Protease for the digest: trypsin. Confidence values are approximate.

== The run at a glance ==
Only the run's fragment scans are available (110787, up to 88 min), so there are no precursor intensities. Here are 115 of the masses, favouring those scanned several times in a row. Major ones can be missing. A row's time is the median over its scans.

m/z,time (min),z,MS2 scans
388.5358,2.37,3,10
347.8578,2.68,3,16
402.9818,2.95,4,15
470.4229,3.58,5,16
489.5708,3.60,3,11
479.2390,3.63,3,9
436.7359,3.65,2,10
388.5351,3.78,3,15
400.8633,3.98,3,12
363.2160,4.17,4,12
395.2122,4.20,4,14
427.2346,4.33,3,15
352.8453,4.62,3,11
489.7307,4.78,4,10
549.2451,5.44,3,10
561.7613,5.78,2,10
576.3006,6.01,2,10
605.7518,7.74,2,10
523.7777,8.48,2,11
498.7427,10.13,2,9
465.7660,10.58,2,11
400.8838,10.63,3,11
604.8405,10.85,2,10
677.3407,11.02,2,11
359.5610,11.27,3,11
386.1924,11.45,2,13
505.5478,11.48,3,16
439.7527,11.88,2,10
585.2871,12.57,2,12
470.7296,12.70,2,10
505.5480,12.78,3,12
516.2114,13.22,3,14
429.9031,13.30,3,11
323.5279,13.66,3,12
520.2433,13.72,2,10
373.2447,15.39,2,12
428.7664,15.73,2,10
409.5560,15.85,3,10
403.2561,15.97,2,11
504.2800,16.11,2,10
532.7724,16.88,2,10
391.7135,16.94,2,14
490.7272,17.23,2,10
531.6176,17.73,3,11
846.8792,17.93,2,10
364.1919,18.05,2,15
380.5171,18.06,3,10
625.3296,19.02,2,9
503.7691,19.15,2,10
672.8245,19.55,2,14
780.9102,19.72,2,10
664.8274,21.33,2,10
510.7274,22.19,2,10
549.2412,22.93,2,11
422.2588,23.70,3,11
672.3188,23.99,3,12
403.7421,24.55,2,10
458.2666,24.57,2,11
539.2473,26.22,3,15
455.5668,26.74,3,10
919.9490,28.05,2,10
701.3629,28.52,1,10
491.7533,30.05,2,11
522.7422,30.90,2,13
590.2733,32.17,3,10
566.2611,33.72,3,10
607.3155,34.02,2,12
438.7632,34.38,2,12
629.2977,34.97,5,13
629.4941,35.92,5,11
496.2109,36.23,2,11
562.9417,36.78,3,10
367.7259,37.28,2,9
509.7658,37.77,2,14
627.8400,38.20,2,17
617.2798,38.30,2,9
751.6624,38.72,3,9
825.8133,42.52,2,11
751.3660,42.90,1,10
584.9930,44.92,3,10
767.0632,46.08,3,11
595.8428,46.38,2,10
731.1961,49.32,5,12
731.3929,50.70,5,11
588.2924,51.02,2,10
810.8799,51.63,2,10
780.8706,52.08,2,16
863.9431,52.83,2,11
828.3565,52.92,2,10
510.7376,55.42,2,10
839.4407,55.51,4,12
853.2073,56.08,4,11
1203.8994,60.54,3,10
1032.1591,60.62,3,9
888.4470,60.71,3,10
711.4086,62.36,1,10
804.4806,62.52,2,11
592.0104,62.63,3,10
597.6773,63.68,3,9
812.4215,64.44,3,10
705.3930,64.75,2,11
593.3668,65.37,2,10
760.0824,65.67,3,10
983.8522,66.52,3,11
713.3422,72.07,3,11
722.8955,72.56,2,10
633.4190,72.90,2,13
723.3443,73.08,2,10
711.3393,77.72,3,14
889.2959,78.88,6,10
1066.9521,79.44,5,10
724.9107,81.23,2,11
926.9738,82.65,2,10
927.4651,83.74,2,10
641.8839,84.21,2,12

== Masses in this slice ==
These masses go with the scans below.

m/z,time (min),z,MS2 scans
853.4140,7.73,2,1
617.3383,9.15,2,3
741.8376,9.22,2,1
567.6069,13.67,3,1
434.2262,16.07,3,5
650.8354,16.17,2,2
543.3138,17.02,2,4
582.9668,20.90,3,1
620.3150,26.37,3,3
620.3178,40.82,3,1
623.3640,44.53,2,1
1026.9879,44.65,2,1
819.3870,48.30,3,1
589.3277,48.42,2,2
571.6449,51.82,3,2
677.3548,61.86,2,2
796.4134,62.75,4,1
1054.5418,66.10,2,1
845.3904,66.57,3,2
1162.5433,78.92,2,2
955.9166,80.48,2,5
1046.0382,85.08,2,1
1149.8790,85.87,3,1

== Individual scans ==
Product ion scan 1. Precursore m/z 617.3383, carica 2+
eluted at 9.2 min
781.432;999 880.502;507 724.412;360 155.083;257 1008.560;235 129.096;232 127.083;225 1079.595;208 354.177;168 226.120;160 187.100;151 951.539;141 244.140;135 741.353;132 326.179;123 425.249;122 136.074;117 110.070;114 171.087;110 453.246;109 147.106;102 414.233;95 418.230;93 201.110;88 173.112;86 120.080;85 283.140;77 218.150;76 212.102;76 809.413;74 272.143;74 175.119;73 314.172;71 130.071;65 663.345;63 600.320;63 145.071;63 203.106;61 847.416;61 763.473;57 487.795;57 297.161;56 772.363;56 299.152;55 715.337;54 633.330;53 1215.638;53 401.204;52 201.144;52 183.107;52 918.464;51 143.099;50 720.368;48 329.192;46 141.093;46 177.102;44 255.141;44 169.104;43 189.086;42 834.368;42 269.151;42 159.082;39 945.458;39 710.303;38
Putative peptide: GPAGAVGPAGAVGPR - near certain
What each peak is:
781.432;999 [y9] 880.502;507 [y10] 724.412;360 [y8] 155.083;257 [b2] 1008.560;235 [y12] 129.096;232 [unknown] 127.083;225 [unknown] 1079.595;208 [y13] 354.177;168 [b5] 226.120;160 [b3] 187.100;151 [unknown] 951.539;141 [y11] 244.140;135 [unknown] 741.353;132 [unknown] 326.179;123 [unknown] 425.249;122 [a6] 136.074;117 [unknown] 110.070;114 [unknown] 171.087;110 [unknown] 453.246;109 [b6] 147.106;102 [unknown] 414.233;95 [unknown] 418.230;93 [unknown] 201.110;88 [unknown] 173.112;86 [unknown] 120.080;85 [unknown] 283.140;77 [b4] 218.150;76 [unknown] 212.102;76 [unknown] 809.413;74 [unknown] 272.143;74 [unknown] 175.119;73 [y1] 314.172;71 [unknown] 130.071;65 [unknown] 663.345;63 [unknown] 600.320;63 [unknown] 145.071;63 [unknown] 203.106;61 [unknown] 847.416;61 [unknown] 763.473;57 [unknown] 487.795;57 [unknown] 297.161;56 [unknown] 772.363;56 [unknown] 299.152;55 [unknown] 715.337;54 [unknown] 633.330;53 [unknown] 1215.638;53 [unknown] 401.204;52 [unknown] 201.144;52 [unknown] 183.107;52 [unknown] 918.464;51 [unknown] 143.099;50 [unknown] 720.368;48 [unknown] 329.192;46 [y3] 141.093;46 [unknown] 177.102;44 [unknown] 255.141;44 [unknown] 169.104;43 [unknown] 189.086;42 [unknown] 834.368;42 [unknown] 269.151;42 [unknown] 159.082;39 [unknown] 945.458;39 [unknown] 710.303;38 [unknown]

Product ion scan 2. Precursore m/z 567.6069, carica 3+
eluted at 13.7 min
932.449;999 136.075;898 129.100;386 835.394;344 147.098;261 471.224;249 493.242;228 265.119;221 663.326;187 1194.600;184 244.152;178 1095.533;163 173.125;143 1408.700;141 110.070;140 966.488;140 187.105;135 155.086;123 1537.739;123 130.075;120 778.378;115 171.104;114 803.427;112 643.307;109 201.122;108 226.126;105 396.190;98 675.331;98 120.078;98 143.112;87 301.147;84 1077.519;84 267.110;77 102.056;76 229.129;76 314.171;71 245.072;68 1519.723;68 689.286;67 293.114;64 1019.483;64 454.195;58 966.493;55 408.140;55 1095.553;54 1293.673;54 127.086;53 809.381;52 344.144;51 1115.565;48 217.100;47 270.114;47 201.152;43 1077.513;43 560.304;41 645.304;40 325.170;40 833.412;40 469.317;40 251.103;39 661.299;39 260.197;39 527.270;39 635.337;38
Putative peptide: YEDVVEYKDDNAIK - near certain
What each peak is:
932.449;999 [unknown] 136.075;898 [imm. Y] 129.100;386 [unknown] 835.394;344 [unknown] 147.098;261 [unknown] 471.224;249 [unknown] 493.242;228 [unknown] 265.119;221 [a2] 663.326;187 [unknown] 1194.600;184 [y10] 244.152;178 [unknown] 1095.533;163 [y9] 173.125;143 [unknown] 1408.700;141 [y12] 110.070;140 [unknown] 966.488;140 [y8] 187.105;135 [unknown] 155.086;123 [unknown] 1537.739;123 [y13] 130.075;120 [unknown] 778.378;115 [unknown] 171.104;114 [unknown] 803.427;112 [y7] 643.307;109 [unknown] 201.122;108 [unknown] 226.126;105 [unknown] 396.190;98 [unknown] 675.331;98 [y6] 120.078;98 [unknown] 143.112;87 [unknown] 301.147;84 [unknown] 1077.519;84 [y9-18] 267.110;77 [unknown] 102.056;76 [imm. E] 229.129;76 [unknown] 314.171;71 [int DVV] 245.072;68 [unknown] 1519.723;68 [y13-18] 689.286;67 [unknown] 293.114;64 [b2] 1019.483;64 [unknown] 454.195;58 [unknown] 966.493;55 [unknown] 408.140;55 [b3] 1095.553;54 [unknown] 1293.673;54 [y11] 127.086;53 [unknown] 809.381;52 [unknown] 344.144;51 [int EDV] 1115.565;48 [unknown] 217.100;47 [unknown] 270.114;47 [unknown] 201.152;43 [unknown] 1077.513;43 [unknown] 560.304;41 [y5] 645.304;40 [unknown] 325.170;40 [unknown] 833.412;40 [unknown] 469.317;40 [unknown] 251.103;39 [unknown] 661.299;39 [unknown] 260.197;39 [y2] 527.270;39 [unknown] 635.337;38 [unknown]

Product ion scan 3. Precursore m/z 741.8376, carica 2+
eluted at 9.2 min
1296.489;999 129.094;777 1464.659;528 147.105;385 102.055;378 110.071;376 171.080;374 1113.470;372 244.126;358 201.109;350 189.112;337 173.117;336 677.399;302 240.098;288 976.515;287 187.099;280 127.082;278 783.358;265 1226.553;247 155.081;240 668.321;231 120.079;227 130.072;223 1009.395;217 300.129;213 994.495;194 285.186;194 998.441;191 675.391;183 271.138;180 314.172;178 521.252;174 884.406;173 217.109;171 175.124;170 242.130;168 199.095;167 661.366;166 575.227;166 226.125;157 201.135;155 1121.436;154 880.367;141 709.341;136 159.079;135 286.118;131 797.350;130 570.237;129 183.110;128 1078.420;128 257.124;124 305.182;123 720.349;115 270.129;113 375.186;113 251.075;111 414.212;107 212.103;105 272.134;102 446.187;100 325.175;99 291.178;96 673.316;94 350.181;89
Putative peptide: QQIDNTDFSESAK - near certain
What each peak is:
1296.489;999 [unknown] 129.094;777 [unknown] 1464.659;528 [unknown] 147.105;385 [unknown] 102.055;378 [imm. E] 110.071;376 [unknown] 171.080;374 [unknown] 1113.470;372 [y10] 244.126;358 [unknown] 201.109;350 [unknown] 189.112;337 [unknown] 173.117;336 [unknown] 677.399;302 [unknown] 240.098;288 [b2-17] 976.515;287 [unknown] 187.099;280 [unknown] 127.082;278 [unknown] 783.358;265 [y7] 1226.553;247 [y11] 155.081;240 [unknown] 668.321;231 [y6] 120.079;227 [imm. F] 130.072;223 [unknown] 1009.395;217 [unknown] 300.129;213 [unknown] 994.495;194 [unknown] 285.186;194 [unknown] 998.441;191 [y9] 675.391;183 [unknown] 271.138;180 [unknown] 314.172;178 [unknown] 521.252;174 [y5] 884.406;173 [y8] 217.109;171 [unknown] 175.124;170 [unknown] 242.130;168 [unknown] 199.095;167 [unknown] 661.366;166 [unknown] 575.227;166 [unknown] 226.125;157 [unknown] 201.135;155 [unknown] 1121.436;154 [unknown] 880.367;141 [unknown] 709.341;136 [unknown] 159.079;135 [unknown] 286.118;131 [unknown] 797.350;130 [b7-18] 570.237;129 [unknown] 183.110;128 [unknown] 1078.420;128 [unknown] 257.124;124 [b2] 305.182;123 [y3] 720.349;115 [unknown] 270.129;113 [unknown] 375.186;113 [unknown] 251.075;111 [unknown] 414.212;107 [unknown] 212.103;105 [unknown] 272.134;102 [unknown] 446.187;100 [unknown] 325.175;99 [unknown] 291.178;96 [unknown] 673.316;94 [unknown] 350.181;89 [unknown]

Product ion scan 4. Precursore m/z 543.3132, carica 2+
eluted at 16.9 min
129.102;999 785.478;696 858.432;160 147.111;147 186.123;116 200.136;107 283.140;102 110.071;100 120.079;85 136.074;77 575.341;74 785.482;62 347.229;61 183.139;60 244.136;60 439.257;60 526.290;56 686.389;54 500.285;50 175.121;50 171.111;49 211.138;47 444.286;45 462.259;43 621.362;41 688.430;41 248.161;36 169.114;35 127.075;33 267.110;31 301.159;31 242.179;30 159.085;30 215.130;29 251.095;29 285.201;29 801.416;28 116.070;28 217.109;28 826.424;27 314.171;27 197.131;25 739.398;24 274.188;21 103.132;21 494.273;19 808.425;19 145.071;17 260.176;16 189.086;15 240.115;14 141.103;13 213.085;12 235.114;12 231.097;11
Putative peptide: GKPEVIDVTK - very likely
What each peak is:
129.102;999 [y1-18] 785.478;696 [unknown] 858.432;160 [unknown] 147.111;147 [y1] 186.123;116 [b2] 200.136;107 [unknown] 283.140;102 [unknown] 110.071;100 [unknown] 120.079;85 [unknown] 136.074;77 [unknown] 575.341;74 [y5] 785.482;62 [unknown] 347.229;61 [y3] 183.139;60 [unknown] 244.136;60 [unknown] 439.257;60 [unknown] 526.290;56 [unknown] 686.389;54 [unknown] 500.285;50 [unknown] 175.121;50 [unknown] 171.111;49 [unknown] 211.138;47 [unknown] 444.286;45 [unknown] 462.259;43 [y4] 621.362;41 [unknown] 688.430;41 [unknown] 248.161;36 [y2] 169.114;35 [unknown] 127.075;33 [unknown] 267.110;31 [unknown] 301.159;31 [unknown] 242.179;30 [unknown] 159.085;30 [unknown] 215.130;29 [unknown] 251.095;29 [unknown] 285.201;29 [unknown] 801.416;28 [unknown] 116.070;28 [unknown] 217.109;28 [unknown] 826.424;27 [unknown] 314.171;27 [unknown] 197.131;25 [unknown] 739.398;24 [b7] 274.188;21 [unknown] 103.132;21 [unknown] 494.273;19 [unknown] 808.425;19 [unknown] 145.071;17 [unknown] 260.176;16 [unknown] 189.086;15 [unknown] 240.115;14 [unknown] 141.103;13 [unknown] 213.085;12 [unknown] 235.114;12 [unknown] 231.097;11 [unknown]

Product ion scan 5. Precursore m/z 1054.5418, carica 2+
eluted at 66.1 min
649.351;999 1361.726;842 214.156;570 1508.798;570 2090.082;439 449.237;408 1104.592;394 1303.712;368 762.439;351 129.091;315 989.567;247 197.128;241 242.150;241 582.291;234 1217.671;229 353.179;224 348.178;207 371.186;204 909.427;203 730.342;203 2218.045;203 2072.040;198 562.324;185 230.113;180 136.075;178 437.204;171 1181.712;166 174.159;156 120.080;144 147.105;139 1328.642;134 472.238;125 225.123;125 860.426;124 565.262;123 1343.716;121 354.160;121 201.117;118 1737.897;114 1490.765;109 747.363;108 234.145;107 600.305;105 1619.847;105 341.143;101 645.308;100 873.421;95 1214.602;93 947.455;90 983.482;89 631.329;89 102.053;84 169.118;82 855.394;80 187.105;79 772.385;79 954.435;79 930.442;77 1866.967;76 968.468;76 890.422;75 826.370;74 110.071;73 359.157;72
Putative peptide: QIETQFGSLDNLISLTNSK - very likely
What each peak is:
649.351;999 [y6] 1361.726;842 [y13] 214.156;570 [a2] 1508.798;570 [y14] 2090.082;439 [unknown] 449.237;408 [y4] 1104.592;394 [y10] 1303.712;368 [unknown] 762.439;351 [y7] 129.091;315 [unknown] 989.567;247 [y9] 197.128;241 [unknown] 242.150;241 [b2] 582.291;234 [b5-18] 1217.671;229 [y11] 353.179;224 [b3-18] 348.178;207 [unknown] 371.186;204 [b3] 909.427;203 [unknown] 730.342;203 [b6-17] 2218.045;203 [unknown] 2072.040;198 [unknown] 562.324;185 [y5] 230.113;180 [int TQ] 136.075;178 [unknown] 437.204;171 [unknown] 1181.712;166 [unknown] 174.159;156 [unknown] 120.080;144 [imm. F] 147.105;139 [unknown] 1328.642;134 [b12-18] 472.238;125 [b4] 225.123;125 [b2-17] 860.426;124 [unknown] 565.262;123 [unknown] 1343.716;121 [y13-18] 354.160;121 [b3-17] 201.117;118 [unknown] 1737.897;114 [y16] 1490.765;109 [y14-18] 747.363;108 [b6] 234.145;107 [y2] 600.305;105 [b5] 1619.847;105 [y15-17] 341.143;101 [unknown] 645.308;100 [unknown] 873.421;95 [b8-18] 1214.602;93 [unknown] 947.455;90 [unknown] 983.482;89 [unknown] 631.329;89 [y6-18] 102.053;84 [unknown] 169.118;82 [unknown] 855.394;80 [unknown] 187.105;79 [unknown] 772.385;79 [unknown] 954.435;79 [unknown] 930.442;77 [unknown] 1866.967;76 [y17] 968.468;76 [unknown] 890.422;75 [unknown] 826.370;74 [unknown] 110.071;73 [unknown] 359.157;72 [int ETQ]

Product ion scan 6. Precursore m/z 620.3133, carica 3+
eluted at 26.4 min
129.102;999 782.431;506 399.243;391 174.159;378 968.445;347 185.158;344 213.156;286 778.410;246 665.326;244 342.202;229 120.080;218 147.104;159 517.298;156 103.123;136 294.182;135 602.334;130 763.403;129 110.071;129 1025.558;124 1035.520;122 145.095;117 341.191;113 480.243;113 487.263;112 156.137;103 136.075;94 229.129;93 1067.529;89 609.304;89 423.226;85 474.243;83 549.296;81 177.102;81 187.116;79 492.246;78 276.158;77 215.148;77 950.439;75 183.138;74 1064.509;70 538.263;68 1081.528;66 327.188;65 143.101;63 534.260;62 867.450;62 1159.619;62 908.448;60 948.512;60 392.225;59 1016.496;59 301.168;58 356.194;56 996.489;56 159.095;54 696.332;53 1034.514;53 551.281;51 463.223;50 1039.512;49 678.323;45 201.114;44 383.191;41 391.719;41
Putative peptide: IATHDASTNGLINQFKE - near certain
What each peak is:
129.102;999 [unknown] 782.431;506 [unknown] 399.243;391 [unknown] 174.159;378 [unknown] 968.445;347 [b10] 185.158;344 [unknown] 213.156;286 [unknown] 778.410;246 [y6] 665.326;244 [y5] 342.202;229 [unknown] 120.080;218 [imm. F] 147.104;159 [unknown] 517.298;156 [unknown] 103.123;136 [unknown] 294.182;135 [unknown] 602.334;130 [unknown] 763.403;129 [unknown] 110.071;129 [imm. H] 1025.558;124 [unknown] 1035.520;122 [unknown] 145.095;117 [unknown] 341.191;113 [unknown] 480.243;113 [unknown] 487.263;112 [unknown] 156.137;103 [unknown] 136.075;94 [unknown] 229.129;93 [unknown] 1067.529;89 [unknown] 609.304;89 [b6] 423.226;85 [y3] 474.243;83 [unknown] 549.296;81 [unknown] 177.102;81 [unknown] 187.116;79 [unknown] 492.246;78 [unknown] 276.158;77 [y2] 215.148;77 [unknown] 950.439;75 [b10-18] 183.138;74 [unknown] 1064.509;70 [b11-17] 538.263;68 [b5] 1081.528;66 [b11] 327.188;65 [unknown] 143.101;63 [unknown] 534.260;62 [y4-17] 867.450;62 [unknown] 1159.619;62 [unknown] 908.448;60 [unknown] 948.512;60 [y8] 392.225;59 [unknown] 1016.496;59 [unknown] 301.168;58 [unknown] 356.194;56 [int INQ] 996.489;56 [unknown] 159.095;54 [unknown] 696.332;53 [b7] 1034.514;53 [unknown] 551.281;51 [y4] 463.223;50 [unknown] 1039.512;49 [unknown] 678.323;45 [b7-18] 201.114;44 [unknown] 383.191;41 [unknown] 391.719;41 [unknown]

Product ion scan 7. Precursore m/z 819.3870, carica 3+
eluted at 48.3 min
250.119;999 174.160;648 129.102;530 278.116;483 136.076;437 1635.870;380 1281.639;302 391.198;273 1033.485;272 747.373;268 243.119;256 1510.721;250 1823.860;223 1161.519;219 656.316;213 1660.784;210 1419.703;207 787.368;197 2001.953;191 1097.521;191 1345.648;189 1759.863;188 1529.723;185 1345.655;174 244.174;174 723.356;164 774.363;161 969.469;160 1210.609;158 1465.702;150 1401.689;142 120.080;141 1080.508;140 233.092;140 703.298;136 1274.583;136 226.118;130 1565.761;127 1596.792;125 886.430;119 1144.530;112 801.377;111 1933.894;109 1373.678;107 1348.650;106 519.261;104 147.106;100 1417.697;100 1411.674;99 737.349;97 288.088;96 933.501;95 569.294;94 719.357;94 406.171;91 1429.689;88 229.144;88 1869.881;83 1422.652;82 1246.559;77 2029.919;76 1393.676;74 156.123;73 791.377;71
Putative peptide: NYINQYSEVAIQM(+15.99)VMHM(+15.99)QPK - near certain
What each peak is:
250.119;999 [a2] 174.160;648 [unknown] 129.102;530 [y1-18] 278.116;483 [b2] 136.076;437 [imm. Y] 1635.870;380 [unknown] 1281.639;302 [unknown] 391.198;273 [b3] 1033.485;272 [y17(2+)] 747.373;268 [unknown] 243.119;256 [unknown] 1510.721;250 [unknown] 1823.860;223 [y15] 1161.519;219 [y9] 656.316;213 [y5] 1660.784;210 [y14] 1419.703;207 [unknown] 787.368;197 [y6] 2001.953;191 [y17-64] 1097.521;191 [y9-64] 1345.648;189 [y11] 1759.863;188 [y15-64] 1529.723;185 [unknown] 1345.655;174 [unknown] 244.174;174 [unknown] 723.356;164 [unknown] 774.363;161 [unknown] 969.469;160 [y8-64] 1210.609;158 [y10-64] 1465.702;150 [unknown] 1401.689;142 [unknown] 120.080;141 [unknown] 1080.508;140 [unknown] 233.092;140 [unknown] 703.298;136 [unknown] 1274.583;136 [y10] 226.118;130 [unknown] 1565.761;127 [unknown] 1596.792;125 [y14-64] 886.430;119 [y7] 1144.530;112 [unknown] 801.377;111 [unknown] 1933.894;109 [y16-18] 1373.678;107 [unknown] 1348.650;106 [unknown] 519.261;104 [y4] 147.106;100 [unknown] 1417.697;100 [unknown] 1411.674;99 [unknown] 737.349;97 [unknown] 288.088;96 [unknown] 933.501;95 [unknown] 569.294;94 [unknown] 719.357;94 [unknown] 406.171;91 [int NQY] 1429.689;88 [unknown] 229.144;88 [unknown] 1869.881;83 [unknown] 1422.652;82 [unknown] 1246.559;77 [unknown] 2029.919;76 [unknown] 1393.676;74 [unknown] 156.123;73 [unknown] 791.377;71 [unknown]

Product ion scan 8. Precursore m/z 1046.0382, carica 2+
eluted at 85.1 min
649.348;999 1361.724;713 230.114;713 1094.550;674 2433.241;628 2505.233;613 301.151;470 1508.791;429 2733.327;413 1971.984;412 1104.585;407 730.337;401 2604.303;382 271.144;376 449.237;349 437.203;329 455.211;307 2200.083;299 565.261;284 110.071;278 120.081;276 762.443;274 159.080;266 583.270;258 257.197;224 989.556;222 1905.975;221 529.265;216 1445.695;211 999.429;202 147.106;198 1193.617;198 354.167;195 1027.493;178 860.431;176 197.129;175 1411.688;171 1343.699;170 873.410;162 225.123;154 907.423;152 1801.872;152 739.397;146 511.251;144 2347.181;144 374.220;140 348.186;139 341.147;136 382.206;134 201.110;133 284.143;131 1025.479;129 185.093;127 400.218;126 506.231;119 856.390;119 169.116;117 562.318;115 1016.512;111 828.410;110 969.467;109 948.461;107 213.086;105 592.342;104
Compared with scan 5, this peptide measures about 17.01 Da lighter. The peaks in common include scan 5's y4, y5, y6, y9, y10, y13 and y14.
Putative peptide: (-17.03)-QIETQFGSLDNLISLTNSK - near certain
What each peak is:
649.348;999 [y6] 1361.724;713 [y13] 230.114;713 [unknown] 1094.550;674 [unknown] 2433.241;628 [unknown] 2505.233;613 [unknown] 301.151;470 [unknown] 1508.791;429 [y14] 2733.327;413 [unknown] 1971.984;412 [unknown] 1104.585;407 [y10] 730.337;401 [b6] 2604.303;382 [unknown] 271.144;376 [unknown] 449.237;349 [y4] 437.203;329 [b4-18] 455.211;307 [b4] 2200.083;299 [unknown] 565.261;284 [b5-18] 110.071;278 [unknown] 120.081;276 [imm. F] 762.443;274 [unknown] 159.080;266 [unknown] 583.270;258 [b5] 257.197;224 [unknown] 989.556;222 [y9] 1905.975;221 [unknown] 529.265;216 [unknown] 1445.695;211 [unknown] 999.429;202 [unknown] 147.106;198 [unknown] 1193.617;198 [unknown] 354.167;195 [b3] 1027.493;178 [unknown] 860.431;176 [unknown] 197.129;175 [a2] 1411.688;171 [unknown] 1343.699;170 [y13-18] 873.410;162 [unknown] 225.123;154 [b2] 907.423;152 [unknown] 1801.872;152 [unknown] 739.397;146 [unknown] 511.251;144 [unknown] 2347.181;144 [unknown] 374.220;140 [unknown] 348.186;139 [y3] 341.147;136 [unknown] 382.206;134 [unknown] 201.110;133 [unknown] 284.143;131 [unknown] 1025.479;129 [unknown] 185.093;127 [unknown] 400.218;126 [unknown] 506.231;119 [unknown] 856.390;119 [b8-18] 169.116;117 [unknown] 562.318;115 [y5] 1016.512;111 [unknown] 828.410;110 [unknown] 969.467;109 [b9-18] 948.461;107 [unknown] 213.086;105 [unknown] 592.342;104 [unknown]
Likely interfering peptide: SAAAVEVASFLNGNIIEHDVPEEFFANLK, 3+, precursor 1044.53. Ions: b3 = 230.114, b4 = 301.151, b5 = 400.218, y5 = 592.342, y9 = 1094.550, y10 = 1193.617, y12 = 1445.695, y17 = 1971.984

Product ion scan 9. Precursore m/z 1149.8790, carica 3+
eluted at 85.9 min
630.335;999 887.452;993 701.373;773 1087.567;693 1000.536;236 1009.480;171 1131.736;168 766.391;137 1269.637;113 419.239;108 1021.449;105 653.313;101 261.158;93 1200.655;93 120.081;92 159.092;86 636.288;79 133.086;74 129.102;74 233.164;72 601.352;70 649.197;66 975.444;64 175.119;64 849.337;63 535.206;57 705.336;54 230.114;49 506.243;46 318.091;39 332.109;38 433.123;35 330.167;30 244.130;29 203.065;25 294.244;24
Putative peptide: FLFNMIQDFLTDLSEDSDDISIWAPNPFR as its M+1 isotope - very likely
What each peak is:
630.335;999 [y5] 887.452;993 [y7] 701.373;773 [y6] 1087.567;693 [y9] 1000.536;236 [y8] 1009.480;171 [b8] 1131.736;168 [unknown] 766.391;137 [b6] 1269.637;113 [b10] 419.239;108 [y3] 1021.449;105 [unknown] 653.313;101 [b5] 261.158;93 [b2] 1200.655;93 [y10] 120.081;92 [imm. F] 159.092;86 [imm. W] 636.288;79 [b5-17] 133.086;74 [unknown] 129.102;74 [unknown] 233.164;72 [a2] 601.352;70 [unknown] 649.197;66 [unknown] 975.444;64 [unknown] 175.119;64 [y1] 849.337;63 [unknown] 535.206;57 [unknown] 705.336;54 [unknown] 230.114;49 [unknown] 506.243;46 [int LFNM] 318.091;39 [int DSD] 332.109;38 [int SED] 433.123;35 [int DSDD] 330.167;30 [int LTD] 244.130;29 [unknown] 203.065;25 [int DS] 294.244;24 [unknown]

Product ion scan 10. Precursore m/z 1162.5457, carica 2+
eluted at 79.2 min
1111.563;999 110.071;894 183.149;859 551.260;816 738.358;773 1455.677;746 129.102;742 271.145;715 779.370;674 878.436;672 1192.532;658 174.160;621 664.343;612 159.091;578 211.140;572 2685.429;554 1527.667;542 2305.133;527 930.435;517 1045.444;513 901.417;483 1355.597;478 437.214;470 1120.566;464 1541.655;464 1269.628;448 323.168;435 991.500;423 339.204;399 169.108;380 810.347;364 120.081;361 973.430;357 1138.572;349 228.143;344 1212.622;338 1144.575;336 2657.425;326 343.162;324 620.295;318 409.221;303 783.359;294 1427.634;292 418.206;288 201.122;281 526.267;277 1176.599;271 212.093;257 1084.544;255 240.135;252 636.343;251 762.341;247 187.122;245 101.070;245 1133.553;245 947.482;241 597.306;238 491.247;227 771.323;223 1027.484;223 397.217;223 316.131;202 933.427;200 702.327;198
Putative peptide: SLAPIWEATYFDFYEESQK - near certain
What each peak is:
1111.563;999 [unknown] 110.071;894 [unknown] 183.149;859 [unknown] 551.260;816 [unknown] 738.358;773 [unknown] 1455.677;746 [unknown] 129.102;742 [unknown] 271.145;715 [unknown] 779.370;674 [unknown] 878.436;672 [unknown] 1192.532;658 [y9] 174.160;621 [unknown] 664.343;612 [unknown] 159.091;578 [imm. W] 211.140;572 [unknown] 2685.429;554 [unknown] 1527.667;542 [y12] 2305.133;527 [unknown] 930.435;517 [y7] 1045.444;513 [y8] 901.417;483 [unknown] 1355.597;478 [y10] 437.214;470 [unknown] 1120.566;464 [unknown] 1541.655;464 [unknown] 1269.628;448 [unknown] 323.168;435 [unknown] 991.500;423 [unknown] 339.204;399 [unknown] 169.108;380 [unknown] 810.347;364 [unknown] 120.081;361 [imm. F] 973.430;357 [unknown] 1138.572;349 [unknown] 228.143;344 [unknown] 1212.622;338 [unknown] 1144.575;336 [unknown] 2657.425;326 [unknown] 343.162;324 [unknown] 620.295;318 [y5] 409.221;303 [unknown] 783.359;294 [y6] 1427.634;292 [unknown] 418.206;288 [unknown] 201.122;281 [b2] 526.267;277 [unknown] 1176.599;271 [unknown] 212.093;257 [unknown] 1084.544;255 [unknown] 240.135;252 [unknown] 636.343;251 [unknown] 762.341;247 [unknown] 187.122;245 [unknown] 101.070;245 [unknown] 1133.553;245 [unknown] 947.482;241 [unknown] 597.306;238 [unknown] 491.247;227 [y4] 771.323;223 [unknown] 1027.484;223 [unknown] 397.217;223 [unknown] 316.131;202 [unknown] 933.427;200 [unknown] 702.327;198 [unknown]

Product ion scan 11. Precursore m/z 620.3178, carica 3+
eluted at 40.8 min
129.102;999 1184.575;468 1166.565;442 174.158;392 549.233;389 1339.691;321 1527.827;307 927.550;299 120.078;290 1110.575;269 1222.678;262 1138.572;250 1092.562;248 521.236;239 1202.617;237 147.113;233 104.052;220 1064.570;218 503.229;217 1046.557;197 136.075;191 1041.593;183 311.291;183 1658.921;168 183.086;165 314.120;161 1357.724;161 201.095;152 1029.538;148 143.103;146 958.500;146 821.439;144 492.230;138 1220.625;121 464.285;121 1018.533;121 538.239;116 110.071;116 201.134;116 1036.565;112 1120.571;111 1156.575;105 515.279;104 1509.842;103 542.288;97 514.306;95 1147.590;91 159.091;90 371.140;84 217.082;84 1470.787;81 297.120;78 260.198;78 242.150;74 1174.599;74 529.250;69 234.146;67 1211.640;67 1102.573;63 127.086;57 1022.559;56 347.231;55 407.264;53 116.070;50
Putative peptide: EAMGIQSLAHTSPEFIK - near certain
What each peak is:
129.102;999 [y1-18] 1184.575;468 [unknown] 1166.565;442 [unknown] 174.158;392 [unknown] 549.233;389 [unknown] 1339.691;321 [y12-18] 1527.827;307 [y14] 927.550;299 [unknown] 120.078;290 [imm. F] 1110.575;269 [unknown] 1222.678;262 [unknown] 1138.572;250 [unknown] 1092.562;248 [unknown] 521.236;239 [unknown] 1202.617;237 [unknown] 147.113;233 [y1] 104.052;220 [imm. M] 1064.570;218 [unknown] 503.229;217 [unknown] 1046.557;197 [unknown] 136.075;191 [unknown] 1041.593;183 [unknown] 311.291;183 [unknown] 1658.921;168 [unknown] 183.086;165 [unknown] 314.120;161 [b3-18] 1357.724;161 [y12] 201.095;152 [unknown] 1029.538;148 [y9] 143.103;146 [unknown] 958.500;146 [y8] 821.439;144 [y7] 492.230;138 [unknown] 1220.625;121 [unknown] 464.285;121 [unknown] 1018.533;121 [unknown] 538.239;116 [unknown] 110.071;116 [imm. H] 201.134;116 [unknown] 1036.565;112 [unknown] 1120.571;111 [unknown] 1156.575;105 [unknown] 515.279;104 [y9(2+)] 1509.842;103 [unknown] 542.288;97 [unknown] 514.306;95 [unknown] 1147.590;91 [unknown] 159.091;90 [unknown] 371.140;84 [b4-18] 217.082;84 [unknown] 1470.787;81 [y13] 297.120;78 [unknown] 260.198;78 [y2] 242.150;74 [unknown] 1174.599;74 [unknown] 529.250;69 [unknown] 234.146;67 [unknown] 1211.640;67 [y11-18] 1102.573;63 [unknown] 127.086;57 [unknown] 1022.559;56 [unknown] 347.231;55 [unknown] 407.264;53 [y3] 116.070;50 [unknown]

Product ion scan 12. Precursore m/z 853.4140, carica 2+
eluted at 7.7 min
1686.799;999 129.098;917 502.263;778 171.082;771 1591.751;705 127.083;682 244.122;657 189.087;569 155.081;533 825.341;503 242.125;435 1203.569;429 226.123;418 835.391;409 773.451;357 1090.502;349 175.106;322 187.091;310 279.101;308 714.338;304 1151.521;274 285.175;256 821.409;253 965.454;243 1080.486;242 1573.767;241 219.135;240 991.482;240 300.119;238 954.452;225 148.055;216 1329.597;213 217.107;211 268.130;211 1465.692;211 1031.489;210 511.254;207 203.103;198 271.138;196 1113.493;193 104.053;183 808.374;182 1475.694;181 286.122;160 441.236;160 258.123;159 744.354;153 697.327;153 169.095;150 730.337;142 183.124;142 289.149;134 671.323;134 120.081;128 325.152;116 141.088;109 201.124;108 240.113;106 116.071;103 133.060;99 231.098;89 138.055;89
Putative peptide: IPTEIADNHPDPGSNK as its M+1 isotope - near certain
What each peak is:
1686.799;999 [unknown] 129.098;917 [unknown] 502.263;778 [y5] 171.082;771 [unknown] 1591.751;705 [y15] 127.083;682 [unknown] 244.122;657 [unknown] 189.087;569 [unknown] 155.081;533 [unknown] 825.341;503 [unknown] 242.125;435 [unknown] 1203.569;429 [b11] 226.123;418 [unknown] 835.391;409 [unknown] 773.451;357 [unknown] 1090.502;349 [unknown] 175.106;322 [unknown] 187.091;310 [unknown] 279.101;308 [unknown] 714.338;304 [y7] 1151.521;274 [y11] 285.175;256 [unknown] 821.409;253 [unknown] 965.454;243 [y9] 1080.486;242 [y10] 1573.767;241 [unknown] 219.135;240 [unknown] 991.482;240 [b9] 300.119;238 [unknown] 954.452;225 [unknown] 148.055;216 [unknown] 1329.597;213 [unknown] 217.107;211 [unknown] 268.130;211 [unknown] 1465.692;211 [unknown] 1031.489;210 [unknown] 511.254;207 [unknown] 203.103;198 [unknown] 271.138;196 [unknown] 1113.493;193 [unknown] 104.053;183 [unknown] 808.374;182 [unknown] 1475.694;181 [unknown] 286.122;160 [unknown] 441.236;160 [b4] 258.123;159 [unknown] 744.354;153 [unknown] 697.327;153 [y13(2+)] 169.095;150 [unknown] 730.337;142 [unknown] 183.124;142 [unknown] 289.149;134 [unknown] 671.323;134 [unknown] 120.081;128 [unknown] 325.152;116 [unknown] 141.088;109 [unknown] 201.124;108 [unknown] 240.113;106 [unknown] 116.071;103 [unknown] 133.060;99 [unknown] 231.098;89 [unknown] 138.055;89 [unknown]

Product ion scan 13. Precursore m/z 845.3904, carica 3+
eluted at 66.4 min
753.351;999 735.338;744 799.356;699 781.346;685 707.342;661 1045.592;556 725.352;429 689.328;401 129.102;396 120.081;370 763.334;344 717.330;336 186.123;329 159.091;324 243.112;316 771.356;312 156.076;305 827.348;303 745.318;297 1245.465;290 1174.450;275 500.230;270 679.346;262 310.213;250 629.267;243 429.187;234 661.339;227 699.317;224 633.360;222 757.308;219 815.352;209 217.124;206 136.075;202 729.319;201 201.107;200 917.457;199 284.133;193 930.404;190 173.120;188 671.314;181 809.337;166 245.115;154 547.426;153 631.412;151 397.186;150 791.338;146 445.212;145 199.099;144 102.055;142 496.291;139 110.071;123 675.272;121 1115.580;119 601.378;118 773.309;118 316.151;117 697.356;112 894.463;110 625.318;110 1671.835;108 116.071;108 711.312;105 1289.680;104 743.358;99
Putative peptide: KYPIVSIEDPFAEDDWEAWSH - near certain
What each peak is:
753.351;999 [unknown] 735.338;744 [unknown] 799.356;699 [unknown] 781.346;685 [unknown] 707.342;661 [unknown] 1045.592;556 [unknown] 725.352;429 [unknown] 689.328;401 [unknown] 129.102;396 [unknown] 120.081;370 [imm. F] 763.334;344 [unknown] 717.330;336 [unknown] 186.123;329 [unknown] 159.091;324 [imm. W] 243.112;316 [y2] 771.356;312 [unknown] 156.076;305 [y1] 827.348;303 [unknown] 745.318;297 [y12(2+)] 1245.465;290 [y10] 1174.450;275 [y9] 500.230;270 [y4] 679.346;262 [unknown] 310.213;250 [int PIV] 629.267;243 [y5] 429.187;234 [y3] 661.339;227 [unknown] 699.317;224 [unknown] 633.360;222 [unknown] 757.308;219 [unknown] 815.352;209 [y6] 217.124;206 [unknown] 136.075;202 [imm. Y] 729.319;201 [unknown] 201.107;200 [unknown] 917.457;199 [unknown] 284.133;193 [unknown] 930.404;190 [unknown] 173.120;188 [unknown] 671.314;181 [unknown] 809.337;166 [unknown] 245.115;154 [unknown] 547.426;153 [unknown] 631.412;151 [unknown] 397.186;150 [unknown] 791.338;146 [unknown] 445.212;145 [int PFAE] 199.099;144 [unknown] 102.055;142 [imm. E] 496.291;139 [unknown] 110.071;123 [imm. H] 675.272;121 [unknown] 1115.580;119 [unknown] 601.378;118 [b5] 773.309;118 [unknown] 316.151;117 [unknown] 697.356;112 [unknown] 894.463;110 [unknown] 625.318;110 [unknown] 1671.835;108 [unknown] 116.071;108 [unknown] 711.312;105 [unknown] 1289.680;104 [b11] 743.358;99 [unknown]

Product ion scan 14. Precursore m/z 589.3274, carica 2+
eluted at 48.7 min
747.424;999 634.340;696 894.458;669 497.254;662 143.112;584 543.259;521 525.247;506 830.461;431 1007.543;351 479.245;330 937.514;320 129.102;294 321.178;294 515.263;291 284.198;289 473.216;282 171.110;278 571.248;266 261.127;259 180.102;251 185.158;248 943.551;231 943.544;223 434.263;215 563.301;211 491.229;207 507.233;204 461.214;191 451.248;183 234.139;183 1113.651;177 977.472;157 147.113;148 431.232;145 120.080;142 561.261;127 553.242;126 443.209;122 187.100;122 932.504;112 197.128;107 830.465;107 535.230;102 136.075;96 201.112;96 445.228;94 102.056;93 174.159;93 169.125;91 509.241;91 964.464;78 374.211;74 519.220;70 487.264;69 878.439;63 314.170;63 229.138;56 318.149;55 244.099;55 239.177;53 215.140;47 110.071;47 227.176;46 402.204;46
Putative peptide: GLLM(+15.99)LAELSSK - near certain
What each peak is:
747.424;999 [y7] 634.340;696 [y6] 894.458;669 [y8] 497.254;662 [unknown] 143.112;584 [unknown] 543.259;521 [unknown] 525.247;506 [unknown] 830.461;431 [y8-64] 1007.543;351 [y9] 479.245;330 [unknown] 937.514;320 [unknown] 129.102;294 [y1-18] 321.178;294 [y3] 515.263;291 [unknown] 284.198;289 [b3] 473.216;282 [unknown] 171.110;278 [b2] 571.248;266 [unknown] 261.127;259 [unknown] 180.102;251 [unknown] 185.158;248 [unknown] 943.551;231 [unknown] 943.544;223 [y9-64] 434.263;215 [y4] 563.301;211 [y5] 491.229;207 [unknown] 507.233;204 [unknown] 461.214;191 [unknown] 451.248;183 [unknown] 234.139;183 [unknown] 1113.651;177 [unknown] 977.472;157 [unknown] 147.113;148 [y1] 431.232;145 [b4] 120.080;142 [unknown] 561.261;127 [unknown] 553.242;126 [unknown] 443.209;122 [unknown] 187.100;122 [unknown] 932.504;112 [unknown] 197.128;107 [unknown] 830.465;107 [unknown] 535.230;102 [unknown] 136.075;96 [unknown] 201.112;96 [unknown] 445.228;94 [unknown] 102.056;93 [imm. E] 174.159;93 [unknown] 169.125;91 [unknown] 509.241;91 [unknown] 964.464;78 [unknown] 374.211;74 [y7(2+)] 519.220;70 [unknown] 487.264;69 [unknown] 878.439;63 [unknown] 314.170;63 [int LAE] 229.138;56 [unknown] 318.149;55 [unknown] 244.099;55 [unknown] 239.177;53 [unknown] 215.140;47 [unknown] 110.071;47 [unknown] 227.176;46 [unknown] 402.204;46 [unknown]

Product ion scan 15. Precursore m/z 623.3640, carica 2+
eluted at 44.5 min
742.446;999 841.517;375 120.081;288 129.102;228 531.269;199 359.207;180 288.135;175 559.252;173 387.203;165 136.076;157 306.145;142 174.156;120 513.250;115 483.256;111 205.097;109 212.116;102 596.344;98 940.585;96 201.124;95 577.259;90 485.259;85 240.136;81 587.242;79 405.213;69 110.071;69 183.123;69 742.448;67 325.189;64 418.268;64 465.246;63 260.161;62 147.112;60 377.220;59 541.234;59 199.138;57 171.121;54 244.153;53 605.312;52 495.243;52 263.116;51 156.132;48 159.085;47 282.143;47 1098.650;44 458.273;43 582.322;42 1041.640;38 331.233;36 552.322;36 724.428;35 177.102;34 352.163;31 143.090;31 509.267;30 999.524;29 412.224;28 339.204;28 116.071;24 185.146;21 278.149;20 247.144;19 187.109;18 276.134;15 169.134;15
Putative peptide: FGTVVPNLSAIK - near certain
What each peak is:
742.446;999 [y7] 841.517;375 [y8] 120.081;288 [imm. F] 129.102;228 [y1-18] 531.269;199 [unknown] 359.207;180 [unknown] 288.135;175 [b3-18] 559.252;173 [unknown] 387.203;165 [b4-18] 136.076;157 [unknown] 306.145;142 [b3] 174.156;120 [unknown] 513.250;115 [unknown] 483.256;111 [int PNLSA] 205.097;109 [b2] 212.116;102 [unknown] 596.344;98 [int PNLSAI] 940.585;96 [y9] 201.124;95 [int TV] 577.259;90 [unknown] 485.259;85 [unknown] 240.136;81 [unknown] 587.242;79 [unknown] 405.213;69 [b4] 110.071;69 [unknown] 183.123;69 [unknown] 742.448;67 [unknown] 325.189;64 [int PNL] 418.268;64 [y4] 465.246;63 [unknown] 260.161;62 [unknown] 147.112;60 [y1] 377.220;59 [a4] 541.234;59 [unknown] 199.138;57 [unknown] 171.121;54 [unknown] 244.153;53 [unknown] 605.312;52 [unknown] 495.243;52 [unknown] 263.116;51 [unknown] 156.132;48 [unknown] 159.085;47 [unknown] 282.143;47 [unknown] 1098.650;44 [y11] 458.273;43 [unknown] 582.322;42 [unknown] 1041.640;38 [y10] 331.233;36 [y3] 552.322;36 [unknown] 724.428;35 [y7-18] 177.102;34 [a2] 352.163;31 [unknown] 143.090;31 [unknown] 509.267;30 [unknown] 999.524;29 [unknown] 412.224;28 [unknown] 339.204;28 [unknown] 116.071;24 [unknown] 185.146;21 [unknown] 278.149;20 [a3] 247.144;19 [unknown] 187.109;18 [unknown] 276.134;15 [unknown] 169.134;15 [unknown]

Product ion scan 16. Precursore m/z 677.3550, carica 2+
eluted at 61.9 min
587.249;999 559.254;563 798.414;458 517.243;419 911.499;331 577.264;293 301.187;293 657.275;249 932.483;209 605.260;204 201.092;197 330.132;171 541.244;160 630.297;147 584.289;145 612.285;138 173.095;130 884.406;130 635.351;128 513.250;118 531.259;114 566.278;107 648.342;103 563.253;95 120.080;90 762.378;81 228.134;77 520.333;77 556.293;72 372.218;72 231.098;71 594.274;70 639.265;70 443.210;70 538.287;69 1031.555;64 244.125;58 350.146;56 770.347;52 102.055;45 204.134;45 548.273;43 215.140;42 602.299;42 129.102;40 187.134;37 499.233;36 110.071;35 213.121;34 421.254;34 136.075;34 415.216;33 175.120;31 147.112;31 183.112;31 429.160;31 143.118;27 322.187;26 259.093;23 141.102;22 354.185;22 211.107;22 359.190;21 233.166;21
Putative peptide: AEELLYDVVFR - near certain
What each peak is:
587.249;999 [unknown] 559.254;563 [unknown] 798.414;458 [y6] 517.243;419 [unknown] 911.499;331 [y7] 577.264;293 [unknown] 301.187;293 [unknown] 657.275;249 [unknown] 932.483;209 [unknown] 605.260;204 [unknown] 201.092;197 [unknown] 330.132;171 [b3] 541.244;160 [unknown] 630.297;147 [unknown] 584.289;145 [unknown] 612.285;138 [unknown] 173.095;130 [a2] 884.406;130 [unknown] 635.351;128 [y5] 513.250;118 [unknown] 531.259;114 [unknown] 566.278;107 [unknown] 648.342;103 [unknown] 563.253;95 [unknown] 120.080;90 [imm. F] 762.378;81 [unknown] 228.134;77 [unknown] 520.333;77 [y4] 556.293;72 [b5] 372.218;72 [unknown] 231.098;71 [unknown] 594.274;70 [unknown] 639.265;70 [unknown] 443.210;70 [b4] 538.287;69 [b5-18] 1031.555;64 [unknown] 244.125;58 [unknown] 350.146;56 [unknown] 770.347;52 [unknown] 102.055;45 [imm. E] 204.134;45 [unknown] 548.273;43 [unknown] 215.140;42 [unknown] 602.299;42 [unknown] 129.102;40 [unknown] 187.134;37 [unknown] 499.233;36 [unknown] 110.071;35 [unknown] 213.121;34 [unknown] 421.254;34 [y3] 136.075;34 [imm. Y] 415.216;33 [a4] 175.120;31 [y1] 147.112;31 [unknown] 183.112;31 [unknown] 429.160;31 [unknown] 143.118;27 [unknown] 322.187;26 [y2] 259.093;23 [unknown] 141.102;22 [unknown] 354.185;22 [unknown] 211.107;22 [unknown] 359.190;21 [unknown] 233.166;21 [unknown]

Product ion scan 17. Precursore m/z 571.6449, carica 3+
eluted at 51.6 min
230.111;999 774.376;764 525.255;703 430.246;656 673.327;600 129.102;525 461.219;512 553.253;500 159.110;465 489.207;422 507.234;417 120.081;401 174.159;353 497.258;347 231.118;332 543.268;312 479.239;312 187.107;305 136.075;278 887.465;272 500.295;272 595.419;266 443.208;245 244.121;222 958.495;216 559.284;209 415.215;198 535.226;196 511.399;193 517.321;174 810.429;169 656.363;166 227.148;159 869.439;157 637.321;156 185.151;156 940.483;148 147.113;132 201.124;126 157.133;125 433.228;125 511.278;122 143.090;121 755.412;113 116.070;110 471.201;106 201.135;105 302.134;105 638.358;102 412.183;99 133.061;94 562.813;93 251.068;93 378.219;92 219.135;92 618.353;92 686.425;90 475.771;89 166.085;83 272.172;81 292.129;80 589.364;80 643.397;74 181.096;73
Putative peptide: QDSVLLVALTNEPSAR - near certain
What each peak is:
230.111;999 [unknown] 774.376;764 [y7] 525.255;703 [unknown] 430.246;656 [y4] 673.327;600 [y6] 129.102;525 [unknown] 461.219;512 [unknown] 553.253;500 [unknown] 159.110;465 [unknown] 489.207;422 [unknown] 507.234;417 [unknown] 120.081;401 [unknown] 174.159;353 [unknown] 497.258;347 [unknown] 231.118;332 [unknown] 543.268;312 [unknown] 479.239;312 [unknown] 187.107;305 [unknown] 136.075;278 [unknown] 887.465;272 [y8] 500.295;272 [unknown] 595.419;266 [unknown] 443.208;245 [unknown] 244.121;222 [unknown] 958.495;216 [y9] 559.284;209 [y5] 415.215;198 [unknown] 535.226;196 [unknown] 511.399;193 [unknown] 517.321;174 [unknown] 810.429;169 [unknown] 656.363;166 [b6] 227.148;159 [unknown] 869.439;157 [y8-18] 637.321;156 [unknown] 185.151;156 [unknown] 940.483;148 [y9-18] 147.113;132 [unknown] 201.124;126 [unknown] 157.133;125 [unknown] 433.228;125 [unknown] 511.278;122 [unknown] 143.090;121 [unknown] 755.412;113 [unknown] 116.070;110 [unknown] 471.201;106 [unknown] 201.135;105 [unknown] 302.134;105 [int DSV] 638.358;102 [b6-18] 412.183;99 [b4-18] 133.061;94 [unknown] 562.813;93 [unknown] 251.068;93 [unknown] 378.219;92 [unknown] 219.135;92 [unknown] 618.353;92 [unknown] 686.425;90 [unknown] 475.771;89 [unknown] 166.085;83 [unknown] 272.172;81 [unknown] 292.129;80 [unknown] 589.364;80 [unknown] 643.397;74 [unknown] 181.096;73 [unknown]

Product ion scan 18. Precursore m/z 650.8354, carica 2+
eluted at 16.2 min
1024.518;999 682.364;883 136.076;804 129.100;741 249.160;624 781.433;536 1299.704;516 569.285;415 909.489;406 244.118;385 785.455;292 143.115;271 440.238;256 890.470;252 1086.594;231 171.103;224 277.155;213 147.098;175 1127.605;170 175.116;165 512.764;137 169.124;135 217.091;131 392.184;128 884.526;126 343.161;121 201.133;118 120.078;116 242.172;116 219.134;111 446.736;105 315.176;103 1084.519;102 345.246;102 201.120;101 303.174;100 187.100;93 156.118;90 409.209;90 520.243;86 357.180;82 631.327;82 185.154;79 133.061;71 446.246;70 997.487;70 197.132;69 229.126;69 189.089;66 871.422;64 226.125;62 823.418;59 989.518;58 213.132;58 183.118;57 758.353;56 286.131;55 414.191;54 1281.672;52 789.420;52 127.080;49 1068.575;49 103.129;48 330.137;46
Putative peptide: YLDQVLEHQR - near certain
What each peak is:
1024.518;999 [y8] 682.364;883 [y5] 136.076;804 [imm. Y] 129.100;741 [unknown] 249.160;624 [a2] 781.433;536 [y6] 1299.704;516 [unknown] 569.285;415 [y4] 909.489;406 [y7] 244.118;385 [unknown] 785.455;292 [unknown] 143.115;271 [unknown] 440.238;256 [y3] 890.470;252 [unknown] 1086.594;231 [unknown] 171.103;224 [unknown] 277.155;213 [b2] 147.098;175 [unknown] 1127.605;170 [unknown] 175.116;165 [y1] 512.764;137 [y8(2+)] 169.124;135 [unknown] 217.091;131 [unknown] 392.184;128 [b3] 884.526;126 [unknown] 343.161;121 [int DQV] 201.133;118 [unknown] 120.078;116 [unknown] 242.172;116 [unknown] 219.134;111 [unknown] 446.736;105 [y7-17(2+)] 315.176;103 [unknown] 1084.519;102 [unknown] 345.246;102 [unknown] 201.120;101 [unknown] 303.174;100 [y2] 187.100;93 [unknown] 156.118;90 [unknown] 409.209;90 [unknown] 520.243;86 [b4] 357.180;82 [int LDQ] 631.327;82 [unknown] 185.154;79 [unknown] 133.061;71 [unknown] 446.246;70 [y7-18(2+)] 997.487;70 [unknown] 197.132;69 [unknown] 229.126;69 [unknown] 189.089;66 [unknown] 871.422;64 [unknown] 226.125;62 [unknown] 823.418;59 [unknown] 989.518;58 [unknown] 213.132;58 [unknown] 183.118;57 [unknown] 758.353;56 [unknown] 286.131;55 [unknown] 414.191;54 [unknown] 1281.672;52 [unknown] 789.420;52 [unknown] 127.080;49 [unknown] 1068.575;49 [unknown] 103.129;48 [unknown] 330.137;46 [unknown]

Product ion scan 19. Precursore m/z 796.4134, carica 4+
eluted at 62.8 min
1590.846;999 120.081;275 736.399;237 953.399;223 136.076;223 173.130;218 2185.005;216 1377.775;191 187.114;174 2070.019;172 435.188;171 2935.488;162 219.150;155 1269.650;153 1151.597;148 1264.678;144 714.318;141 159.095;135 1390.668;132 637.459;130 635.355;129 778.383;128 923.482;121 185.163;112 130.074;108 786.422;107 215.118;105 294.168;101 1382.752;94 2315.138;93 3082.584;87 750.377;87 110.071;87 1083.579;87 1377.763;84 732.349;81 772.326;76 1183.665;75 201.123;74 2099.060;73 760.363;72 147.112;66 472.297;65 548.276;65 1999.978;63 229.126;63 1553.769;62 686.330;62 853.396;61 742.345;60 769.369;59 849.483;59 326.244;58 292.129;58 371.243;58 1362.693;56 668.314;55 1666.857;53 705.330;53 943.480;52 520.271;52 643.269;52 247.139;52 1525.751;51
Putative peptide: VFNQVEIRPEMVGHYLGEFSITYTPVR as its M+1 isotope - very likely
What each peak is:
1590.846;999 [unknown] 120.081;275 [imm. F] 736.399;237 [y6] 953.399;223 [unknown] 136.076;223 [imm. Y] 173.130;218 [unknown] 2185.005;216 [unknown] 1377.775;191 [unknown] 187.114;174 [unknown] 2070.019;172 [unknown] 435.188;171 [unknown] 2935.488;162 [y25] 219.150;155 [a2] 1269.650;153 [y11] 1151.597;148 [unknown] 1264.678;144 [unknown] 714.318;141 [unknown] 159.095;135 [unknown] 1390.668;132 [unknown] 637.459;130 [unknown] 635.355;129 [y5] 778.383;128 [b20(3+)] 923.482;121 [unknown] 185.163;112 [unknown] 130.074;108 [unknown] 786.422;107 [unknown] 215.118;105 [unknown] 294.168;101 [unknown] 1382.752;94 [y12] 2315.138;93 [b20-18] 3082.584;87 [y26] 750.377;87 [b13(2+)] 110.071;87 [imm. H] 1083.579;87 [b9] 1377.763;84 [unknown] 732.349;81 [unknown] 772.326;76 [unknown] 1183.665;75 [unknown] 201.123;74 [unknown] 2099.060;73 [b18] 760.363;72 [unknown] 147.112;66 [unknown] 472.297;65 [y4] 548.276;65 [unknown] 1999.978;63 [unknown] 229.126;63 [unknown] 1553.769;62 [unknown] 686.330;62 [unknown] 853.396;61 [unknown] 742.345;60 [unknown] 769.369;59 [unknown] 849.483;59 [y7] 326.244;58 [unknown] 292.129;58 [unknown] 371.243;58 [y3] 1362.693;56 [unknown] 668.314;55 [unknown] 1666.857;53 [unknown] 705.330;53 [unknown] 943.480;52 [unknown] 520.271;52 [unknown] 643.269;52 [unknown] 247.139;52 [unknown] 1525.751;51 [unknown]

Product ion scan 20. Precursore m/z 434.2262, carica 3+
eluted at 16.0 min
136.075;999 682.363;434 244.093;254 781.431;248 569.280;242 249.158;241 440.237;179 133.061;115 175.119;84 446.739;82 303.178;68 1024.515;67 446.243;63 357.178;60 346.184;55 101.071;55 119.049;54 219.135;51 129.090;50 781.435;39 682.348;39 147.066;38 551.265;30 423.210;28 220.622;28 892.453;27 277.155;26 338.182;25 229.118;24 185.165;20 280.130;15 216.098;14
Same neutral mass as scan 18, in a different charge state and at about the same time. Shared peaks include scan 18's b2, y1, y2, y3, y4, y5, y6 and y8.
Putative peptide: YLDQVLEHQR - near certain
What each peak is:
136.075;999 [imm. Y] 682.363;434 [y5] 244.093;254 [int DQ] 781.431;248 [y6] 569.280;242 [y4] 249.158;241 [a2] 440.237;179 [y3] 133.061;115 [unknown] 175.119;84 [y1] 446.739;82 [y7-17(2+)] 303.178;68 [y2] 1024.515;67 [y8] 446.243;63 [y7-18(2+)] 357.178;60 [int LDQ] 346.184;55 [unknown] 101.071;55 [imm. Q] 119.049;54 [unknown] 219.135;51 [unknown] 129.090;50 [unknown] 781.435;39 [unknown] 682.348;39 [unknown] 147.066;38 [unknown] 551.265;30 [y4-18] 423.210;28 [y3-17] 220.622;28 [y3(2+)] 892.453;27 [unknown] 277.155;26 [b2] 338.182;25 [unknown] 229.118;24 [int LD] 185.165;20 [unknown] 280.130;15 [unknown] 216.098;14 [int DQ-28]

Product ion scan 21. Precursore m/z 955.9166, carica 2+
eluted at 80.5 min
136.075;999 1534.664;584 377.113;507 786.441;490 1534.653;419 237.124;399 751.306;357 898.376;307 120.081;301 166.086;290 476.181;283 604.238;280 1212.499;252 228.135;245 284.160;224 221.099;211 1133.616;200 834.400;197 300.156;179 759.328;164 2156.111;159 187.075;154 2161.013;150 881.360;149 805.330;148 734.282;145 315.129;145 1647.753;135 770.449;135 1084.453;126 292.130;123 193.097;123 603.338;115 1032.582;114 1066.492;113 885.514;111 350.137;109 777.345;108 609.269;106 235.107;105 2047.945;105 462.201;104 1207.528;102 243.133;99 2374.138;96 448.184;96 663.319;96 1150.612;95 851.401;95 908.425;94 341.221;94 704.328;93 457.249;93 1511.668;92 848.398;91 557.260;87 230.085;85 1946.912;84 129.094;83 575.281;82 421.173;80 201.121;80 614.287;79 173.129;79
Putative peptide: NDM(+15.99)VQFFGEQLEGYAF - near certain
What each peak is:
136.075;999 [imm. Y] 1534.664;584 [unknown] 377.113;507 [b3] 786.441;490 [unknown] 1534.653;419 [unknown] 237.124;399 [y2] 751.306;357 [b6] 898.376;307 [b7] 120.081;301 [imm. F] 166.086;290 [y1] 476.181;283 [b4] 604.238;280 [b5] 1212.499;252 [b10] 228.135;245 [unknown] 284.160;224 [unknown] 221.099;211 [unknown] 1133.616;200 [unknown] 834.400;197 [unknown] 300.156;179 [int LEG] 759.328;164 [unknown] 2156.111;159 [unknown] 187.075;154 [unknown] 2161.013;150 [unknown] 881.360;149 [unknown] 805.330;148 [unknown] 734.282;145 [b6-17] 315.129;145 [int GEQ] 1647.753;135 [unknown] 770.449;135 [unknown] 1084.453;126 [unknown] 292.130;123 [int GYA] 193.097;123 [unknown] 603.338;115 [unknown] 1032.582;114 [unknown] 1066.492;113 [unknown] 885.514;111 [unknown] 350.137;109 [int EGY] 777.345;108 [unknown] 609.269;106 [unknown] 235.107;105 [unknown] 2047.945;105 [unknown] 462.201;104 [int FGEQ] 1207.528;102 [unknown] 243.133;99 [unknown] 2374.138;96 [unknown] 448.184;96 [a4] 663.319;96 [unknown] 1150.612;95 [unknown] 851.401;95 [unknown] 908.425;94 [unknown] 341.221;94 [unknown] 704.328;93 [unknown] 457.249;93 [unknown] 1511.668;92 [unknown] 848.398;91 [unknown] 557.260;87 [unknown] 230.085;85 [unknown] 1946.912;84 [unknown] 129.094;83 [unknown] 575.281;82 [unknown] 421.173;80 [int EGYA] 201.121;80 [unknown] 614.287;79 [unknown] 173.129;79 [unknown]

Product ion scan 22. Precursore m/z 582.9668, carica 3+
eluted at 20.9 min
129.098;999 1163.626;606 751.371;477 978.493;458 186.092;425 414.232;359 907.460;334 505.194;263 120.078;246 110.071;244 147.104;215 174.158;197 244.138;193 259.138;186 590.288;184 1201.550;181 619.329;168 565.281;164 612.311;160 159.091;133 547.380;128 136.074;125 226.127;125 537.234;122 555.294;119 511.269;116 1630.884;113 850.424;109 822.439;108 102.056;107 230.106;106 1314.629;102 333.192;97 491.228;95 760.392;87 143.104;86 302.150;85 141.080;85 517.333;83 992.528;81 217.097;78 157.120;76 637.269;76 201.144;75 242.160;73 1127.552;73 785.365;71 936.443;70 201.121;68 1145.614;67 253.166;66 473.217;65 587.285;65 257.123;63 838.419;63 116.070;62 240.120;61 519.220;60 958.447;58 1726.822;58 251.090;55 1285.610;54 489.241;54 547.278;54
Putative peptide: unidentified

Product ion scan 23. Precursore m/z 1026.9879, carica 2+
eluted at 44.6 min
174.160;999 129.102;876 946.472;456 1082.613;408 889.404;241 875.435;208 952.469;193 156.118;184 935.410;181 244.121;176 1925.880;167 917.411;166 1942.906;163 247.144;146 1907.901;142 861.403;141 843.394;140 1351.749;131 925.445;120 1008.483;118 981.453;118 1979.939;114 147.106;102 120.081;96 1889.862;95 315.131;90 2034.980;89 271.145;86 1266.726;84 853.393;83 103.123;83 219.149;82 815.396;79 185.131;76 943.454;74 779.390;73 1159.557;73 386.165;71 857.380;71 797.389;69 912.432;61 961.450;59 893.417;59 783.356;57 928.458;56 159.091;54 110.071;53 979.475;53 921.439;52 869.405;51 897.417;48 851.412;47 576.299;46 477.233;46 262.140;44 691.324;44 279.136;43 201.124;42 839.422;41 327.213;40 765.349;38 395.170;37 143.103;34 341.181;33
Putative peptide: VFVESSNESFFTTVDSQK as its M+2 isotope - likely
What each peak is:
174.160;999 [unknown] 129.102;876 [y1-18] 946.472;456 [unknown] 1082.613;408 [unknown] 889.404;241 [unknown] 875.435;208 [unknown] 952.469;193 [unknown] 156.118;184 [unknown] 935.410;181 [unknown] 244.121;176 [unknown] 1925.880;167 [unknown] 917.411;166 [unknown] 1942.906;163 [unknown] 247.144;146 [b2] 1907.901;142 [unknown] 861.403;141 [unknown] 843.394;140 [unknown] 1351.749;131 [unknown] 925.445;120 [y8] 1008.483;118 [unknown] 981.453;118 [unknown] 1979.939;114 [unknown] 147.106;102 [unknown] 120.081;96 [imm. F] 1889.862;95 [unknown] 315.131;90 [unknown] 2034.980;89 [unknown] 271.145;86 [unknown] 1266.726;84 [unknown] 853.393;83 [y15(2+)] 103.123;83 [unknown] 219.149;82 [a2] 815.396;79 [unknown] 185.131;76 [unknown] 943.454;74 [unknown] 779.390;73 [unknown] 1159.557;73 [y10] 386.165;71 [unknown] 857.380;71 [unknown] 797.389;69 [unknown] 912.432;61 [unknown] 961.450;59 [unknown] 893.417;59 [unknown] 783.356;57 [unknown] 928.458;56 [unknown] 159.091;54 [unknown] 110.071;53 [unknown] 979.475;53 [unknown] 921.439;52 [unknown] 869.405;51 [unknown] 897.417;48 [unknown] 851.412;47 [unknown] 576.299;46 [y5] 477.233;46 [y4] 262.140;44 [unknown] 691.324;44 [unknown] 279.136;43 [unknown] 201.124;42 [unknown] 839.422;41 [unknown] 327.213;40 [unknown] 765.349;38 [unknown] 395.170;37 [unknown] 143.103;34 [unknown] 341.181;33 [unknown]

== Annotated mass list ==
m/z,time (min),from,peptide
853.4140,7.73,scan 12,IPTEIADNHPDPGSNK as its M+1 isotope
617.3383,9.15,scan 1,GPAGAVGPAGAVGPR
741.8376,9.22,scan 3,QQIDNTDFSESAK
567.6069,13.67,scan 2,YEDVVEYKDDNAIK
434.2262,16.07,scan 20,YLDQVLEHQR
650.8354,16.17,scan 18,YLDQVLEHQR
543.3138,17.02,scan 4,GKPEVIDVTK
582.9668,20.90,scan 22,no label
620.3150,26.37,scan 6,IATHDASTNGLINQFKE
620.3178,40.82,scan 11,EAMGIQSLAHTSPEFIK
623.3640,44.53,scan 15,FGTVVPNLSAIK
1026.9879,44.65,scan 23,VFVESSNESFFTTVDSQK as its M+2 isotope (uncertain)
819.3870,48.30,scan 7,NYINQYSEVAIQM(+15.99)VMHM(+15.99)QPK
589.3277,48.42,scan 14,GLLM(+15.99)LAELSSK
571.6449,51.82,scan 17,QDSVLLVALTNEPSAR
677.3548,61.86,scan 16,AEELLYDVVFR
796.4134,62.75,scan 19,VFNQVEIRPEMVGHYLGEFSITYTPVR as its M+1 isotope
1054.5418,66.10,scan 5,QIETQFGSLDNLISLTNSK
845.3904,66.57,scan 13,KYPIVSIEDPFAEDDWEAWSH
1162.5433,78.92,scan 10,SLAPIWEATYFDFYEESQK
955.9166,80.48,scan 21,NDM(+15.99)VQFFGEQLEGYAF
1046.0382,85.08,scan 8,(-17.03)-QIETQFGSLDNLISLTNSK
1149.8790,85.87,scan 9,FLFNMIQDFLTDLSEDSDDISIWAPNPFR as its M+1 isotope